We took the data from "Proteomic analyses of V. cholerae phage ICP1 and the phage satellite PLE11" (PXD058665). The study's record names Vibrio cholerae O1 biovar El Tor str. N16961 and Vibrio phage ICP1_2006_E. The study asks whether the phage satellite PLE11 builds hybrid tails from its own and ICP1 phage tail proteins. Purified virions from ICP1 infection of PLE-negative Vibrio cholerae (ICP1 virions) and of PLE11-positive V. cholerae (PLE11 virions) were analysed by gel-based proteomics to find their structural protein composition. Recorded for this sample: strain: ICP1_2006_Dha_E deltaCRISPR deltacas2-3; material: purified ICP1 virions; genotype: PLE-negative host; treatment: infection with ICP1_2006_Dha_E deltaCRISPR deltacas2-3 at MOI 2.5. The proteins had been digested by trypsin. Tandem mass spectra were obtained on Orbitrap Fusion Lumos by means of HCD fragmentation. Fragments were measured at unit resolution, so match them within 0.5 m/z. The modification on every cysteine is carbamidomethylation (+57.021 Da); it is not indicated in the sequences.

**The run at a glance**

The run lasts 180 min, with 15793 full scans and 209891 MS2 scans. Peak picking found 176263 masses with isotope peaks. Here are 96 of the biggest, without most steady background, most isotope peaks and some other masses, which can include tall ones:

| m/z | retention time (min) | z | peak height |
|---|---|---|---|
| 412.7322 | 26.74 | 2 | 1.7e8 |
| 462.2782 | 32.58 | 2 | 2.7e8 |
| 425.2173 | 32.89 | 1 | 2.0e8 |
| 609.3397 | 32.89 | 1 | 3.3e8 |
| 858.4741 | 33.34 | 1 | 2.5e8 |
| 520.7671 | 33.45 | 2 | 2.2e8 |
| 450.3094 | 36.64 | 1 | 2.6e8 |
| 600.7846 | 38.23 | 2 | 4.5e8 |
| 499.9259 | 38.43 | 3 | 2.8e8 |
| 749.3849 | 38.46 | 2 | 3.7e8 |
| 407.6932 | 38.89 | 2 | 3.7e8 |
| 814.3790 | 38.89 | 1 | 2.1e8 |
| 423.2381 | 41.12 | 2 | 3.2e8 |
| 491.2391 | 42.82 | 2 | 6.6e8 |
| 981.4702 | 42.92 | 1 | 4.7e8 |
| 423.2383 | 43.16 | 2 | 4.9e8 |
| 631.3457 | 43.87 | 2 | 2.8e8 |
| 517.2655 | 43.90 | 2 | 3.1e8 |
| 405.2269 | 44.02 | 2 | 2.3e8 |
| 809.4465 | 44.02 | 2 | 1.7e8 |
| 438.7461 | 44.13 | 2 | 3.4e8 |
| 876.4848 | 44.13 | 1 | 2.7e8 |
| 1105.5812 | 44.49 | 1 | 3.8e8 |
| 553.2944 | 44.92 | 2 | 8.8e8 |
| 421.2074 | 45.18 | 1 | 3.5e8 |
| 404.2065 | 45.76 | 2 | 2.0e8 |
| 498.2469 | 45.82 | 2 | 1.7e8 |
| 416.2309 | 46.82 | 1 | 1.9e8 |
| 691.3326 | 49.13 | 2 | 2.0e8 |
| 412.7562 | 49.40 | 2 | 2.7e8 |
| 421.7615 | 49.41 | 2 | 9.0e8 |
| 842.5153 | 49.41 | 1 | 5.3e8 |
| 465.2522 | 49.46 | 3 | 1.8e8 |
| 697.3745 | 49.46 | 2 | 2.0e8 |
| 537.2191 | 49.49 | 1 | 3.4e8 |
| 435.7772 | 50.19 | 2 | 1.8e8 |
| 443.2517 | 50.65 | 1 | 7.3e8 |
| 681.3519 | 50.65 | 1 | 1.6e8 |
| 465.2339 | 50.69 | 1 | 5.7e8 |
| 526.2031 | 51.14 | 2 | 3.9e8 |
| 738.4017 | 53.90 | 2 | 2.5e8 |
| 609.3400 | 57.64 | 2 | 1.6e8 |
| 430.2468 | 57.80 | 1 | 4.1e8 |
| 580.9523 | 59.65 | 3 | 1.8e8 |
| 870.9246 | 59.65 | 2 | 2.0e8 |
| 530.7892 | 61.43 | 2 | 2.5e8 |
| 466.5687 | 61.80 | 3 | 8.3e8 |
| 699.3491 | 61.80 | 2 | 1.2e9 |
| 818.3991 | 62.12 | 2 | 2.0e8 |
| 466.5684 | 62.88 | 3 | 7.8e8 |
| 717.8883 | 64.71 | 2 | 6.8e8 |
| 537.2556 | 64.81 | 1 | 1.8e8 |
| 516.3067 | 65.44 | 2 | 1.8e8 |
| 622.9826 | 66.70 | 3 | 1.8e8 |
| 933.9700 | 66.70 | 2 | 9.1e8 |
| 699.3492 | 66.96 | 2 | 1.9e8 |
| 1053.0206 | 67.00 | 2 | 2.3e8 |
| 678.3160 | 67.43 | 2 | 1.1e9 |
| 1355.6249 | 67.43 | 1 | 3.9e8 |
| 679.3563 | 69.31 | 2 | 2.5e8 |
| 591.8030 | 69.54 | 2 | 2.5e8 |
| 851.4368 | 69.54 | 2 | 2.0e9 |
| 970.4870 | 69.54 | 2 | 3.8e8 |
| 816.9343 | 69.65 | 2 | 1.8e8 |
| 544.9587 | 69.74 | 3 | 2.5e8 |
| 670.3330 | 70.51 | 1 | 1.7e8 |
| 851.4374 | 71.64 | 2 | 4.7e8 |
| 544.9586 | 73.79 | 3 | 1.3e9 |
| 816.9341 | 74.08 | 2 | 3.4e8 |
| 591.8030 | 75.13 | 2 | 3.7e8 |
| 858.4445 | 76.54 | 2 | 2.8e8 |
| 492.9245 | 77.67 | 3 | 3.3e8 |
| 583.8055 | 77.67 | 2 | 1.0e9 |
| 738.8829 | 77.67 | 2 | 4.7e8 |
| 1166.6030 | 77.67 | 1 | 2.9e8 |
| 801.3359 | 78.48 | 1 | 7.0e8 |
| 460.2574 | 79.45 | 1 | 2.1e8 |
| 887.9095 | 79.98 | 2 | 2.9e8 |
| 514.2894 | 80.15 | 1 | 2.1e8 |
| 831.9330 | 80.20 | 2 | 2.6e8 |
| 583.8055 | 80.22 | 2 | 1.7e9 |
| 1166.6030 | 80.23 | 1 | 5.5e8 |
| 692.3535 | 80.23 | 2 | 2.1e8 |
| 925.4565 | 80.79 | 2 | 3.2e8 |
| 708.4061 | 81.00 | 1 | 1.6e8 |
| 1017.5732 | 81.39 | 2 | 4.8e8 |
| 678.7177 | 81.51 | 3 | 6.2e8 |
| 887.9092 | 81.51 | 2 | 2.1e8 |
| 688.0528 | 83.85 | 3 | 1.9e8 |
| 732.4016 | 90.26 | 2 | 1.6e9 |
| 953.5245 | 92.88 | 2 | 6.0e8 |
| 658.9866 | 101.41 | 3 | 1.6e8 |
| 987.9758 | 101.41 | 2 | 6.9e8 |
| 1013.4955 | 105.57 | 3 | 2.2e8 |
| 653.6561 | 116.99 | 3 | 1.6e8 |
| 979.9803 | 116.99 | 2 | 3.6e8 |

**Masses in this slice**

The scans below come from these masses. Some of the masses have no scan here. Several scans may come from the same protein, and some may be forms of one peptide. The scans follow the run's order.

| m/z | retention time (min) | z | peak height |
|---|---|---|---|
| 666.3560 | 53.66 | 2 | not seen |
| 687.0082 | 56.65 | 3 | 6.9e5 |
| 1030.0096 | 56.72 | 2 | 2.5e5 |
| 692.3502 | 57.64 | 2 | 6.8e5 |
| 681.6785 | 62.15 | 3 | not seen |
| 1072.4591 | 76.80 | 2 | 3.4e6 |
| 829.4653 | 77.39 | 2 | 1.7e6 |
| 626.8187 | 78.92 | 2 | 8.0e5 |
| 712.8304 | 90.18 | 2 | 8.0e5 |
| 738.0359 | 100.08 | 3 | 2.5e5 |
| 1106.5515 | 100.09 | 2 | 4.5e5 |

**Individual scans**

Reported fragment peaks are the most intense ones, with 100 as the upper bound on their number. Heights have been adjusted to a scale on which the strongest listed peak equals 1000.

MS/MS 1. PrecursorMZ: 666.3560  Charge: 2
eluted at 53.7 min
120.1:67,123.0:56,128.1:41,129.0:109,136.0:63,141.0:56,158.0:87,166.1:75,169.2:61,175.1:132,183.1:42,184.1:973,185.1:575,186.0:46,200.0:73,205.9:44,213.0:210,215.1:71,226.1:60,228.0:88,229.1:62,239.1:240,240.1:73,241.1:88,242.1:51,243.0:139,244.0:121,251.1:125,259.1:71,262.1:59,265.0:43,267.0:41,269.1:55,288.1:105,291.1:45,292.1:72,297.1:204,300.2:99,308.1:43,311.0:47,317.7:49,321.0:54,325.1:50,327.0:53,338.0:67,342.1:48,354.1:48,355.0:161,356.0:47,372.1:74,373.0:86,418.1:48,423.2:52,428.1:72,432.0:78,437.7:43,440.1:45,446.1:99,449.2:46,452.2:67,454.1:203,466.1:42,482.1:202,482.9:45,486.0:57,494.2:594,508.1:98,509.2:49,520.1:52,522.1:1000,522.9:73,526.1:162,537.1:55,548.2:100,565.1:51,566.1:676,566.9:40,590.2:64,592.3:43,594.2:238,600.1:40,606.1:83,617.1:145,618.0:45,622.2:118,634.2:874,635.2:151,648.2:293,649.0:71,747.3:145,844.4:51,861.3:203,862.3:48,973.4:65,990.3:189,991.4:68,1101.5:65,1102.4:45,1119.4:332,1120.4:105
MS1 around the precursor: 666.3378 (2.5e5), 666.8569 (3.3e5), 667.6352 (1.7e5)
Annotation: 175.1 -> y1 +R; 466.1 -> y3 +QY; 537.1 -> y4 +A; 634.2 -> y5 +P; 747.3 -> y6 +I; 861.3 -> y7 +N; 990.3 -> y8 +E; 1119.4 -> y9 +E; 213.0 -> b2 +VI; 342.1 -> b3 +E; 158.0 -> y1-NH3; 321.0 -> y2-NH3; 844.4 -> y7-NH3; 973.4 -> y8-NH3; 1101.5 -> y9-H2O; 454.1 -> b4-NH3; 617.1 -> y5-NH3 or y10^2+; 136.0 -> Imm-Y; 635.2 -> y5 13C; 862.3 -> y7 13C; 991.4 -> y8 13C; 1120.4 -> y9 13C
Putative IDs:
  VIEENIPAQYR - 99%

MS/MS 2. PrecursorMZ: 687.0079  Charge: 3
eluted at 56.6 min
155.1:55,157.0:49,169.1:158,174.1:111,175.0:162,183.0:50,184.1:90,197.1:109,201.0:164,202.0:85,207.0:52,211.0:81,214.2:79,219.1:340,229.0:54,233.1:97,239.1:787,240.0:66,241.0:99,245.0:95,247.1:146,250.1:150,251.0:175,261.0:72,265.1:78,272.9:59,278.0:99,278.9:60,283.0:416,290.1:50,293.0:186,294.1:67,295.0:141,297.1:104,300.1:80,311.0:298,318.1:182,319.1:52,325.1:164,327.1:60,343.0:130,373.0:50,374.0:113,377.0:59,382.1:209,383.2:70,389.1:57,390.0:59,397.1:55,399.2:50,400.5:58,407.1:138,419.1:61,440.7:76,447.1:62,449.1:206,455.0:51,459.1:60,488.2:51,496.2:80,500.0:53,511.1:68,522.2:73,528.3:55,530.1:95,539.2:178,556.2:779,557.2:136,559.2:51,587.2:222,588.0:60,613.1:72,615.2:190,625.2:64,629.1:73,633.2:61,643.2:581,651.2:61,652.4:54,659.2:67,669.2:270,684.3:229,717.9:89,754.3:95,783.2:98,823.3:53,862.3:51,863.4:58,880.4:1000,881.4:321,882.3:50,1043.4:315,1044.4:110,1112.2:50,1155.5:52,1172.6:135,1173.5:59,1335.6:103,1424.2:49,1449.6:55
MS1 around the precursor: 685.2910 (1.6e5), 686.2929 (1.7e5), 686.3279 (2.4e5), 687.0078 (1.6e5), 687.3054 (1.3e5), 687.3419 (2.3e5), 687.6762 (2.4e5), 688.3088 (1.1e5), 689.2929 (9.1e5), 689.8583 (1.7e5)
Annotation: 175.0 -> y1 +R; 459.1 -> y4 +GVQ; 556.2 -> y5 +P; 684.3 -> y6 +K; 880.4 -> y8 +PV; 440.7 -> y8^2+; 1043.4 -> y9 +Y; 522.2 -> y9^2+; 1172.6 -> y10 +E; 587.2 -> y10^2+; 1335.6 -> y11 +Y; 311.0 -> b2 +M(ox)Y; 382.1 -> b3 +A; 511.1 -> b4 +E; 157.0 -> y1-H2O; 539.2 -> y5-NH3; 863.4 -> y8-NH3; 1155.5 -> y10-NH3; 293.0 -> b2-H2O; 283.0 -> a2; 383.2 -> b3 13C; 557.2 -> y5 13C; 881.4 -> y8 13C; 1044.4 -> y9 13C; 1173.5 -> y10 13C
Putative IDs:
  M(ox)YAEVNYEYPVKPGVQR - 99%

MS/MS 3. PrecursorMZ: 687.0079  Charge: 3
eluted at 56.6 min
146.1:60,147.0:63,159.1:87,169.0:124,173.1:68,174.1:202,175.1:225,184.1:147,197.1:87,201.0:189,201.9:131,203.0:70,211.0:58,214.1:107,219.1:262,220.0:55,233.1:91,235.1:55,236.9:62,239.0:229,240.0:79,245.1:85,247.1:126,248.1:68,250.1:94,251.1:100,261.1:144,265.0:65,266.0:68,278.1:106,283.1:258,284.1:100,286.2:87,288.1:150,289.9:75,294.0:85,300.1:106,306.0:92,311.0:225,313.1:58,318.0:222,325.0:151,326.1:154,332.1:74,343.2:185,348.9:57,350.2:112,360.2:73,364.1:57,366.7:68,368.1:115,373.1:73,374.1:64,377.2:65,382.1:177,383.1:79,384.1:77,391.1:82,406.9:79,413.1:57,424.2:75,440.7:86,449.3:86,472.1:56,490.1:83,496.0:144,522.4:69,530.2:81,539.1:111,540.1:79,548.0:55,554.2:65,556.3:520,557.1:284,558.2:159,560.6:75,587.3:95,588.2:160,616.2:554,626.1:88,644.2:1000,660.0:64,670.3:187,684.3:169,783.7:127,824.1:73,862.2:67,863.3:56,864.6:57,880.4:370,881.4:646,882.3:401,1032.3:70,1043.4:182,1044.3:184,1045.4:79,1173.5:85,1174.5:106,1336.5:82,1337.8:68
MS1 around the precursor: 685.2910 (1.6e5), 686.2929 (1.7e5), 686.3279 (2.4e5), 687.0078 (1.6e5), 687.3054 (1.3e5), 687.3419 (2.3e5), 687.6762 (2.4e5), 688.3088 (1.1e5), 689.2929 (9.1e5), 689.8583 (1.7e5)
Same precursor as scan 2 and at about the same time. Recurring here: scan 2's y1, y5, y6, y8, y8^2+, y9, y9^2+ and y10^2+.
Annotation: 175.1 -> y1 +R; 556.3 -> y5; 684.3 -> y6 +K; 880.4 -> y8 +PV; 440.7 -> y8^2+; 1043.4 -> y9 +Y; 522.4 -> y9^2+; 587.3 -> y10^2+ +E; 311.0 -> b2 +M(ox)Y; 382.1 -> b3 +A; 364.1 -> b3-H2O; 283.1 -> a2
Putative IDs:
  M(ox)YAEVNYEYPVKPGVQR - 99%

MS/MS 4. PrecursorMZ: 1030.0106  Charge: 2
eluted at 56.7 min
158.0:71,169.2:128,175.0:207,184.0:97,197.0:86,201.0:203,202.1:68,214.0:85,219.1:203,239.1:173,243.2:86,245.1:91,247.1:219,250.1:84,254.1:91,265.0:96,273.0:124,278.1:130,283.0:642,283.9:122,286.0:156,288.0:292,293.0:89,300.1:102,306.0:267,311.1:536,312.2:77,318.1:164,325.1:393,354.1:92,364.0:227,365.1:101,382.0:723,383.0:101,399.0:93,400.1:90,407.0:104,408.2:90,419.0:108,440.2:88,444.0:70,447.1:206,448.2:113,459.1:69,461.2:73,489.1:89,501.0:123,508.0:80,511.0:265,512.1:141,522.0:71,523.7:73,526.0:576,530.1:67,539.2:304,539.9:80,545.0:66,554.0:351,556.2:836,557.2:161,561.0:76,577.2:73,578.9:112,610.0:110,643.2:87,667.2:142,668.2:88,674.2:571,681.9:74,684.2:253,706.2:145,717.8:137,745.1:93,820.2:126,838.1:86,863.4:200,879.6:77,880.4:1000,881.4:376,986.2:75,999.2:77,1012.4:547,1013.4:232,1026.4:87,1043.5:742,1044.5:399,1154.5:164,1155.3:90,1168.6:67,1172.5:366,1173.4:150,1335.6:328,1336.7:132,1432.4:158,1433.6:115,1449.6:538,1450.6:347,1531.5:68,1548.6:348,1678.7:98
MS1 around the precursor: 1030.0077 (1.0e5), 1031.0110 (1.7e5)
The same neutral mass as scan 2, at another charge and at about the same time. The peaks in common include scan 2's y4, y5, y6, y8, y9, y9^2+, y10 and y11.
Annotation: 175.0 -> y1 +R; 459.1 -> y4 +GVQ; 556.2 -> y5 +P; 684.2 -> y6 +K; 880.4 -> y8 +PV; 1043.5 -> y9 +Y; 522.0 -> y9^2+; 1172.5 -> y10 +E; 1335.6 -> y11 +Y; 1449.6 -> y12 +N; 1548.6 -> y13 +V; 311.1 -> b2 +M(ox)Y; 382.0 -> b3 +A; 511.0 -> b4 +E; 610.0 -> b5 +V; 158.0 -> y1-NH3; 286.0 -> y2-NH3; 667.2 -> y6-NH3; 863.4 -> y8-NH3; 1026.4 -> y9-NH3; 1154.5 -> y10-H2O; 1531.5 -> y13-NH3; 293.0 -> b2-H2O; 364.0 -> b3-H2O; 706.2 -> b6-H2O; 999.2 -> b8-NH3; 283.0 -> a2; 354.1 -> a3; 383.0 -> b3 13C; 557.2 -> y5 13C; 881.4 -> y8 13C; 1044.5 -> y9 13C; 1155.3 -> y10-H2O 13C; 1173.4 -> y10 13C; 1336.7 -> y11 13C; 1450.6 -> y12 13C
Putative IDs:
  M(ox)YAEVNYEYPVKPGVQR - 99%

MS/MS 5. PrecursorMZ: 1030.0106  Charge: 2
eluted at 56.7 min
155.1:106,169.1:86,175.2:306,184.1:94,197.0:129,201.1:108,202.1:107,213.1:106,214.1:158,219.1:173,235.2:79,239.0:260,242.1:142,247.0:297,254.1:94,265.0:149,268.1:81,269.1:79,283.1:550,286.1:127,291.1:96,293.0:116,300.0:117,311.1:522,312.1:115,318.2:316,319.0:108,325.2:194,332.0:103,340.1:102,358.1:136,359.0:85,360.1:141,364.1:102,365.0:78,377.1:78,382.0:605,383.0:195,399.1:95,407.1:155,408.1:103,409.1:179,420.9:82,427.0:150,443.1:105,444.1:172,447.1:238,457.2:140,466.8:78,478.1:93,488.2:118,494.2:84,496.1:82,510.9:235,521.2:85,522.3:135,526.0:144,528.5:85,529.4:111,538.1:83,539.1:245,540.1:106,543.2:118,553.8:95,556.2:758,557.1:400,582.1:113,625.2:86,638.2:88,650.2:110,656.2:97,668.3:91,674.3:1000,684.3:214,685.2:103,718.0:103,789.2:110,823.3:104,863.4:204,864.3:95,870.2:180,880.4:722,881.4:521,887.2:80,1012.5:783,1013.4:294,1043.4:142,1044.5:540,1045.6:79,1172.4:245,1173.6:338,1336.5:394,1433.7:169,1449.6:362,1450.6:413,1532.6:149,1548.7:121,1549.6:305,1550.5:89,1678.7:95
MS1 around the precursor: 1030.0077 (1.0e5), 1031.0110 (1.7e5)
The same precursor as scan 4 and at about the same time. Shared peaks include that scan's y5, y6, y8, y9, y9^2+, y10, y12 and y13.
Annotation: 175.2 -> y1 +R; 556.2 -> y5; 684.3 -> y6 +K; 880.4 -> y8 +PV; 1043.4 -> y9 +Y; 522.3 -> y9^2+; 1172.4 -> y10 +E; 668.3 -> y11^2+ +Y; 1449.6 -> y12 +N; 1548.7 -> y13 +V; 311.1 -> b2 +M(ox)Y; 382.0 -> b3 +A; 887.2 -> b7; 286.1 -> y2-NH3; 538.1 -> y5-H2O; 539.1 -> y5-NH3; 863.4 -> y8-NH3; 293.0 -> b2-H2O; 364.1 -> b3-H2O; 870.2 -> b7-NH3; 283.1 -> a2; 582.1 -> a5; 383.0 -> b3 13C; 540.1 -> y5-NH3 13C; 685.2 -> y6 13C; 864.3 -> y8-NH3 13C; 881.4 -> y8 13C
Putative IDs:
  M(ox)YAEVNYEYPVKPGVQR - 99%

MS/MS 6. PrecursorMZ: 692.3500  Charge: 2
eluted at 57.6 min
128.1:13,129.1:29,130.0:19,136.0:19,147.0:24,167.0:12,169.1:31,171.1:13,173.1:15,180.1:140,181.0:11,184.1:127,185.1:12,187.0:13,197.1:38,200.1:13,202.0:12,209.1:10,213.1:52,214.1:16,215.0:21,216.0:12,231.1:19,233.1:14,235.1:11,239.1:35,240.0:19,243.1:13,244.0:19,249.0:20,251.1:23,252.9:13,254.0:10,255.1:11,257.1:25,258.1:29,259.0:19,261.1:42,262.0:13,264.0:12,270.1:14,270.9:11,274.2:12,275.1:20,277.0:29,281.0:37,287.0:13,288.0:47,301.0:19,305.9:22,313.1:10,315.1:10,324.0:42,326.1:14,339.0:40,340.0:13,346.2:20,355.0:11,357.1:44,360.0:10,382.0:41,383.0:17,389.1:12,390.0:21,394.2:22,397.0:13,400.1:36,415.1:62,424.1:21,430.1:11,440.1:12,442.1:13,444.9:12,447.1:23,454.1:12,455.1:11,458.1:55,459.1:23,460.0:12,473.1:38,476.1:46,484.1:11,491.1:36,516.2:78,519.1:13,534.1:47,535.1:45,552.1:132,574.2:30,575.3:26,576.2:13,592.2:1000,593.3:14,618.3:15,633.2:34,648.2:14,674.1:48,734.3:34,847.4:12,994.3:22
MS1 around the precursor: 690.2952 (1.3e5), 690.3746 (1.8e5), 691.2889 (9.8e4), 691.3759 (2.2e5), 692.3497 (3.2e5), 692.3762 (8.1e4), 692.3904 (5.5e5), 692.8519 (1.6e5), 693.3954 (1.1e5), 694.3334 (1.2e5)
Annotation: 147.0 -> y1 +K; 275.1 -> y2 +Q; 346.2 -> y3 +A; 447.1 -> y4 +T; 261.1 -> b2 +LM(ox); 390.0 -> b3 +E; 129.1 -> y1-H2O; 257.1 -> y2-H2O; 258.1 -> y2-NH3
Putative IDs:
  LM(ox)EFLTGETAQK - 90%

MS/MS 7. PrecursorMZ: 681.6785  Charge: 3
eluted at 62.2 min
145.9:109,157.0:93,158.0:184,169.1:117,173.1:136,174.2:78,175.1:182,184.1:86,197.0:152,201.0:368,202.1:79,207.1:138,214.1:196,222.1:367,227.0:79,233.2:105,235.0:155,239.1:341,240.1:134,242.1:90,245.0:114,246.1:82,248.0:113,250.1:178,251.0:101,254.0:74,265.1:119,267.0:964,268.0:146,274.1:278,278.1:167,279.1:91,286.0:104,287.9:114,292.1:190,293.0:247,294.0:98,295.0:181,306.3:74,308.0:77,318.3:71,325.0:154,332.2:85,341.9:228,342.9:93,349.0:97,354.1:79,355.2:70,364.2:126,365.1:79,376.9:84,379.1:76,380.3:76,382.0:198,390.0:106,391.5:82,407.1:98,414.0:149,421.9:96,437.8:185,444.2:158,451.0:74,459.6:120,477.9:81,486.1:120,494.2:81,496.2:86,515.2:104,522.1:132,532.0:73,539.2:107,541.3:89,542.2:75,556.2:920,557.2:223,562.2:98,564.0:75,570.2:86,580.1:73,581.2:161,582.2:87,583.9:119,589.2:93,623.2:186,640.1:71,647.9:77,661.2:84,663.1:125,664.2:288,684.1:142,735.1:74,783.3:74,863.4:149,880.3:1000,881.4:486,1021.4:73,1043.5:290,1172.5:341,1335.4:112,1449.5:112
Compared with scan 2, the neutral mass is about 15.99 Da lighter. Recurring here: that scan's y1, y5, y8, y9, y9^2+, y10 and y11. Shifted by that mass: that scan's b2 to 295.0.
Annotation: 175.1 -> y1 +R; 556.2 -> y5; 783.3 -> y7 +VK; 880.3 -> y8 +P; 1043.5 -> y9 +Y; 522.1 -> y9^2+; 1172.5 -> y10 +E; 1335.4 -> y11 +Y; 1449.5 -> y12 +N; 295.0 -> b2 +MY; 157.0 -> y1-H2O; 286.0 -> y2-NH3; 539.2 -> y5-NH3; 863.4 -> y8-NH3; 267.0 -> a2; 557.2 -> y5 13C; 881.4 -> y8 13C
Putative IDs:
  MYAEVNYEYPVKPGVQR - 99%

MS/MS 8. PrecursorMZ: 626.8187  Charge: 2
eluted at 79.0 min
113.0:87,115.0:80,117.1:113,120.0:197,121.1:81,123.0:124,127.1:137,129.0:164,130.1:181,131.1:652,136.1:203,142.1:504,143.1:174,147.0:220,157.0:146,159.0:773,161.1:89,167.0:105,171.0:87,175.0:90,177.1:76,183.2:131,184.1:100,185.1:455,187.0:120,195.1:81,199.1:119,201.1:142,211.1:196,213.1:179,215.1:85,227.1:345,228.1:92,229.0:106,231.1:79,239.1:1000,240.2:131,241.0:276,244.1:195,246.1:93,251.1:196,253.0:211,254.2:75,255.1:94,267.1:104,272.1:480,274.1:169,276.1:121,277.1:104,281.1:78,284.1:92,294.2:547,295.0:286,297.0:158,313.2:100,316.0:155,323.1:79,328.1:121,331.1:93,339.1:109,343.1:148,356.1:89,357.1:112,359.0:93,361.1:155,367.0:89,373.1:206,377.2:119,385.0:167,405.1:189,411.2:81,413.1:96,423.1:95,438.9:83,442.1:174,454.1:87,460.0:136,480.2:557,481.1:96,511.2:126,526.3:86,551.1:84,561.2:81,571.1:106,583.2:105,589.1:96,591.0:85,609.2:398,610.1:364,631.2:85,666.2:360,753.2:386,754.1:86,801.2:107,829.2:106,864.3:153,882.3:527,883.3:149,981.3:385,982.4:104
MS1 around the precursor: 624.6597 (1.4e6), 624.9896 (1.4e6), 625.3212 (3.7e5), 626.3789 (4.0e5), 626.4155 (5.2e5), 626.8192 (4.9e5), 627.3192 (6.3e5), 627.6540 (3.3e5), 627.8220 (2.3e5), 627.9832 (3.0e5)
Annotation: 147.0 -> y1 +K; 294.2 -> y2 +F; 423.1 -> y3 +E; 480.2 -> y4 +G; 666.2 -> y5 +W; 753.2 -> y6 +S; 882.3 -> y7 +E; 981.3 -> y8 +V; 272.1 -> b3 +SAL; 129.0 -> y1-H2O; 276.1 -> y2-H2O; 864.3 -> y7-H2O; 131.1 -> a2; 244.1 -> a3; 343.1 -> a4; 120.0 -> Imm-F; 481.1 -> y4 13C; 754.1 -> y6 13C; 883.3 -> y7 13C; 982.4 -> y8 13C
Putative IDs:
  SALVESWGEFK - 99%

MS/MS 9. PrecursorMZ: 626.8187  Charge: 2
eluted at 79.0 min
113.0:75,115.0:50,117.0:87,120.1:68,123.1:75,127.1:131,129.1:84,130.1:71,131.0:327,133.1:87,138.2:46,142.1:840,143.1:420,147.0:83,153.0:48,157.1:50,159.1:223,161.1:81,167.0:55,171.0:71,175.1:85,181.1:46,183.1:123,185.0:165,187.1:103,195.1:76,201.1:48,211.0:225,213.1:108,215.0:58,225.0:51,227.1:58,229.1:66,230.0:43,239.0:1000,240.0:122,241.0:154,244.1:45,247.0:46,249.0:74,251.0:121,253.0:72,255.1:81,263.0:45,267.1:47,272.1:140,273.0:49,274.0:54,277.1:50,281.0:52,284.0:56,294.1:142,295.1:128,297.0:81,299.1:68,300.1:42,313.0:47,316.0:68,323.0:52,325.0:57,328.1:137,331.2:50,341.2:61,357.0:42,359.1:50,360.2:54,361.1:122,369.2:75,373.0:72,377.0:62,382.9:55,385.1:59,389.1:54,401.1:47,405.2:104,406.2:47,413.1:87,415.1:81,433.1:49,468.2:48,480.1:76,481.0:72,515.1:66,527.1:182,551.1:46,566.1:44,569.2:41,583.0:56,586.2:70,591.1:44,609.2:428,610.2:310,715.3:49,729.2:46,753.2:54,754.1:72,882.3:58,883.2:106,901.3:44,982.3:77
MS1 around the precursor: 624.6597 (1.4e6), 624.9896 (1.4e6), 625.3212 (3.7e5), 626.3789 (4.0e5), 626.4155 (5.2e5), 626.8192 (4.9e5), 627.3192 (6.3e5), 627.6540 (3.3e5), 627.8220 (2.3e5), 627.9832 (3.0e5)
The same precursor as scan 8 and at about the same time. Recurring here: that scan's b3, y1, y2, y4, y6 and y7.
Annotation: 147.0 -> y1 +K; 294.1 -> y2 +F; 480.1 -> y4 +GE; 753.2 -> y6 +SW; 882.3 -> y7 +E; 272.1 -> b3 +SAL; 129.1 -> y1-H2O; 277.1 -> y2-NH3; 405.2 -> y3-H2O; 569.2 -> b6-H2O; 131.0 -> a2; 244.1 -> a3; 120.1 -> Imm-F
Putative IDs:
  SALVESWGEFK - 90%

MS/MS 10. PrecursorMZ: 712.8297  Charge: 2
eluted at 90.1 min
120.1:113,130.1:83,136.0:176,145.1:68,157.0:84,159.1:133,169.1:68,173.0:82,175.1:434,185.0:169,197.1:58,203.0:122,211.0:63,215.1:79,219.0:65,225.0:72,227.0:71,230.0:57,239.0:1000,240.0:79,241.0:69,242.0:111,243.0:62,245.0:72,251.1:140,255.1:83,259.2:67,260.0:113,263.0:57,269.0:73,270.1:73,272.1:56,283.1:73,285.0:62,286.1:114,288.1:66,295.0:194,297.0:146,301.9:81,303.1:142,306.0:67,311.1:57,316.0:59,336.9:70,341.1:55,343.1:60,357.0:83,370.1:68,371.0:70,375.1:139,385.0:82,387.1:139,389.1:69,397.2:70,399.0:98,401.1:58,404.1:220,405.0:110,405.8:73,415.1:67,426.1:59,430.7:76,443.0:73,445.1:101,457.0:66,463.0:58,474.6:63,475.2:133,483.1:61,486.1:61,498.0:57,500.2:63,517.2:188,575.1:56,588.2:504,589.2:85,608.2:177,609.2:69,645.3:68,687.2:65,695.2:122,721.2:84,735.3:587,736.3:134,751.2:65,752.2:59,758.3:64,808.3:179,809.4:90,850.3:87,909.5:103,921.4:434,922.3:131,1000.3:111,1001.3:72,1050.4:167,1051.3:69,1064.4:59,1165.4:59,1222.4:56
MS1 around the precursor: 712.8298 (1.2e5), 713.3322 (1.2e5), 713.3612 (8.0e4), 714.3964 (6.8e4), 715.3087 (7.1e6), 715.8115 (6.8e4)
Annotation: 175.1 -> y1 +R; 303.1 -> y2 +Q; 404.1 -> y3 +T; 517.2 -> y4 +L; 588.2 -> y5 +A; 735.3 -> y6 +F; 921.4 -> y7 +W; 1050.4 -> y8 +E; 1165.4 -> y9 +D; 203.0 -> b2 +DS; 260.0 -> b3 +G; 375.1 -> b4 +D; 157.0 -> y1-H2O; 285.0 -> y2-H2O; 286.1 -> y2-NH3; 387.1 -> y3-NH3; 500.2 -> y4-NH3; 185.0 -> b2-H2O; 242.0 -> b3-H2O; 357.0 -> b4-H2O; 486.1 -> b5-H2O; 120.1 -> Imm-F; 159.1 -> Imm-W; 589.2 -> y5 13C; 736.3 -> y6 13C; 922.3 -> y7 13C; 1051.3 -> y8 13C
Putative IDs:
  DSGDEWFALTQR - 99%

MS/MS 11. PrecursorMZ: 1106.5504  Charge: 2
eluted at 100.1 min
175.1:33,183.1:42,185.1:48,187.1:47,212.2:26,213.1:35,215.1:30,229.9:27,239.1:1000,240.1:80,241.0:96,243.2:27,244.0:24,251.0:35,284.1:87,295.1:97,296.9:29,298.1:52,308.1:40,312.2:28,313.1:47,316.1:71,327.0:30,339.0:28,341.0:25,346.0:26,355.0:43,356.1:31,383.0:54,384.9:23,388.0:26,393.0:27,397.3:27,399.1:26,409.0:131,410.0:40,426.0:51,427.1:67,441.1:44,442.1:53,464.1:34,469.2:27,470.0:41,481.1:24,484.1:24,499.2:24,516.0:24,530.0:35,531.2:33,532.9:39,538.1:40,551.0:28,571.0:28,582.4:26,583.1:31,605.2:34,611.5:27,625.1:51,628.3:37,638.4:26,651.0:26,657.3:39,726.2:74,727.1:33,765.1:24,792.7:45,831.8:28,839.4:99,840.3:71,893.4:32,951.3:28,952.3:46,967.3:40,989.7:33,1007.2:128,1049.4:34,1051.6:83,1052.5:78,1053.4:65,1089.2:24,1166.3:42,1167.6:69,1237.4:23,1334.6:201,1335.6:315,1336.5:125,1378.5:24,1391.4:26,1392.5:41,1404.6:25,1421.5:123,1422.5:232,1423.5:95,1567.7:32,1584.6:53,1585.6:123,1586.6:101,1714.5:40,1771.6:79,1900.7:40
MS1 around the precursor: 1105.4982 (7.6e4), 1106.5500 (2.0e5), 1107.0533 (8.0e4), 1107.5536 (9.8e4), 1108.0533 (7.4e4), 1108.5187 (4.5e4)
Annotation: 175.1 -> y1 +R; 409.0 -> y3 +FS; 538.1 -> y4 +E; 625.1 -> y5 +S; 726.2 -> y6 +T; 839.4 -> y7 +L; 952.3 -> y8 +I; 1051.6 -> y9 +V; 1334.6 -> y12 +PAD; 1421.5 -> y13 +S; 1584.6 -> y14 +Y; 185.1 -> b2 +LA; 313.1 -> b3 +Q; 442.1 -> b4 +E; 499.2 -> b5 +G; 628.3 -> b6 +E; 1404.6 -> y13-NH3; 1567.7 -> y14-NH3; 295.1 -> b3-H2O; 481.1 -> b5-H2O; 410.0 -> y3 13C; 727.1 -> y6 13C
Putative IDs:
  LAQEGEYSPADVILTSEFSR - 99%

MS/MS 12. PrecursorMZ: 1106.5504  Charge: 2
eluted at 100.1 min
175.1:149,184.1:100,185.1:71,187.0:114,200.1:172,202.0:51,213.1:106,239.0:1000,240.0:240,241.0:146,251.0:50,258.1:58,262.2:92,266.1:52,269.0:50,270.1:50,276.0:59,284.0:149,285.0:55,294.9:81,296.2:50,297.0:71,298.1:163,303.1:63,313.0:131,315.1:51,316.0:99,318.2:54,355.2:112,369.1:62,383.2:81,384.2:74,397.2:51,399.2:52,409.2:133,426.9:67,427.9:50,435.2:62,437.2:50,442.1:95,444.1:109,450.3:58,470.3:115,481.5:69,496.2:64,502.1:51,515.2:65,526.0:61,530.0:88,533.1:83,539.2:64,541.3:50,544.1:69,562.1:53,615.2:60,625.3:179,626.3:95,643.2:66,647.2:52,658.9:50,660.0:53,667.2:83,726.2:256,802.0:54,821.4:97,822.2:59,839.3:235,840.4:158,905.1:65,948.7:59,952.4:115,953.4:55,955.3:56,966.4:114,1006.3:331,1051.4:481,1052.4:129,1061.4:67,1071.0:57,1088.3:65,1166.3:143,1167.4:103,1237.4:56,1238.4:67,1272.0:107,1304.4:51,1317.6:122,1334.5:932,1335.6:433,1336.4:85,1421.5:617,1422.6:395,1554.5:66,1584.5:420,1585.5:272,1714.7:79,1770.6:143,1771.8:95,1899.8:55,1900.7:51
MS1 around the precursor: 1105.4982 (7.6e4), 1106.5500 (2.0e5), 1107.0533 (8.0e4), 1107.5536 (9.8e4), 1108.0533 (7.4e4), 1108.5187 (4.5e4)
Same precursor as scan 11 and at about the same time. The peaks in common include scan 11's y5, y6, y7, y8, y9, y12, y13 and y14.
Annotation: 175.1 -> y1 +R; 262.2 -> y2 +S; 409.2 -> y3 +F; 625.3 -> y5 +SE; 726.2 -> y6 +T; 839.3 -> y7 +L; 952.4 -> y8 +I; 1051.4 -> y9 +V; 1166.3 -> y10 +D; 1237.4 -> y11 +A; 1334.5 -> y12 +P; 1421.5 -> y13 +S; 1584.5 -> y14 +Y; 1770.6 -> y16 +GE; 1899.8 -> y17 +E; 313.0 -> b3 +LAQ; 442.1 -> b4 +E; 821.4 -> y7-H2O; 1317.6 -> y12-NH3; 294.9 -> b3-H2O; 626.3 -> y5 13C; 840.4 -> y7 13C; 953.4 -> y8 13C; 1052.4 -> y9 13C; 1167.4 -> y10 13C; 1335.6 -> y12 13C; 1422.6 -> y13 13C; 1585.5 -> y14 13C; 1771.8 -> y16 13C; 1900.7 -> y17 13C
Putative IDs:
  LAQEGEYSPADVILTSEFSR - 99%

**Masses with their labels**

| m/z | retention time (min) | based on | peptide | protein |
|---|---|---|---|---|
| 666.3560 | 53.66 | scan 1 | VIEENIPAQYR | Iron(III) ABC transporter, periplasmic iron-compound-binding protein (Q9KUB5) |
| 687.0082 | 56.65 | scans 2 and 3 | M(ox)YAEVNYEYPVKPGVQR | Iron(III) ABC transporter, periplasmic iron-compound-binding protein (Q9KUB5) |
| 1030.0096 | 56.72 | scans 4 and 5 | M(ox)YAEVNYEYPVKPGVQR | Iron(III) ABC transporter, periplasmic iron-compound-binding protein (Q9KUB5) |
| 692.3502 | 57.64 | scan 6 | LM(ox)EFLTGETAQK | Iron(III) ABC transporter, periplasmic iron-compound-binding protein (Q9KUB5) |
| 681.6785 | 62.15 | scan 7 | MYAEVNYEYPVKPGVQR | Iron(III) ABC transporter, periplasmic iron-compound-binding protein (Q9KUB5) |
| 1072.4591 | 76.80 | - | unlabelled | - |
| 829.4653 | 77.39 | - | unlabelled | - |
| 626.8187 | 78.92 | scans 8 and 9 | SALVESWGEFK | Iron(III) ABC transporter, periplasmic iron-compound-binding protein (Q9KUB5) |
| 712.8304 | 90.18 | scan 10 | DSGDEWFALTQR | Iron(III) ABC transporter, periplasmic iron-compound-binding protein (Q9KUB5) |
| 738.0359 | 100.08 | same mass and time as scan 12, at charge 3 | LAQEGEYSPADVILTSEFSR | Iron(III) ABC transporter, periplasmic iron-compound-binding protein (Q9KUB5) |
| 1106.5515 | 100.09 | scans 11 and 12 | LAQEGEYSPADVILTSEFSR | Iron(III) ABC transporter, periplasmic iron-compound-binding protein (Q9KUB5) |

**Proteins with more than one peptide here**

- Scans 1, 2, 3, 4, 5, 6, 7, 8, 9, 10, 11 and 12: 6 peptides of Iron(III) ABC transporter, periplasmic iron-compound-binding protein (VC_0608, Q9KUB5, Vibrio cholerae). These scans cover residues 79-98, 115-137 and 286-325 of its 352 residues.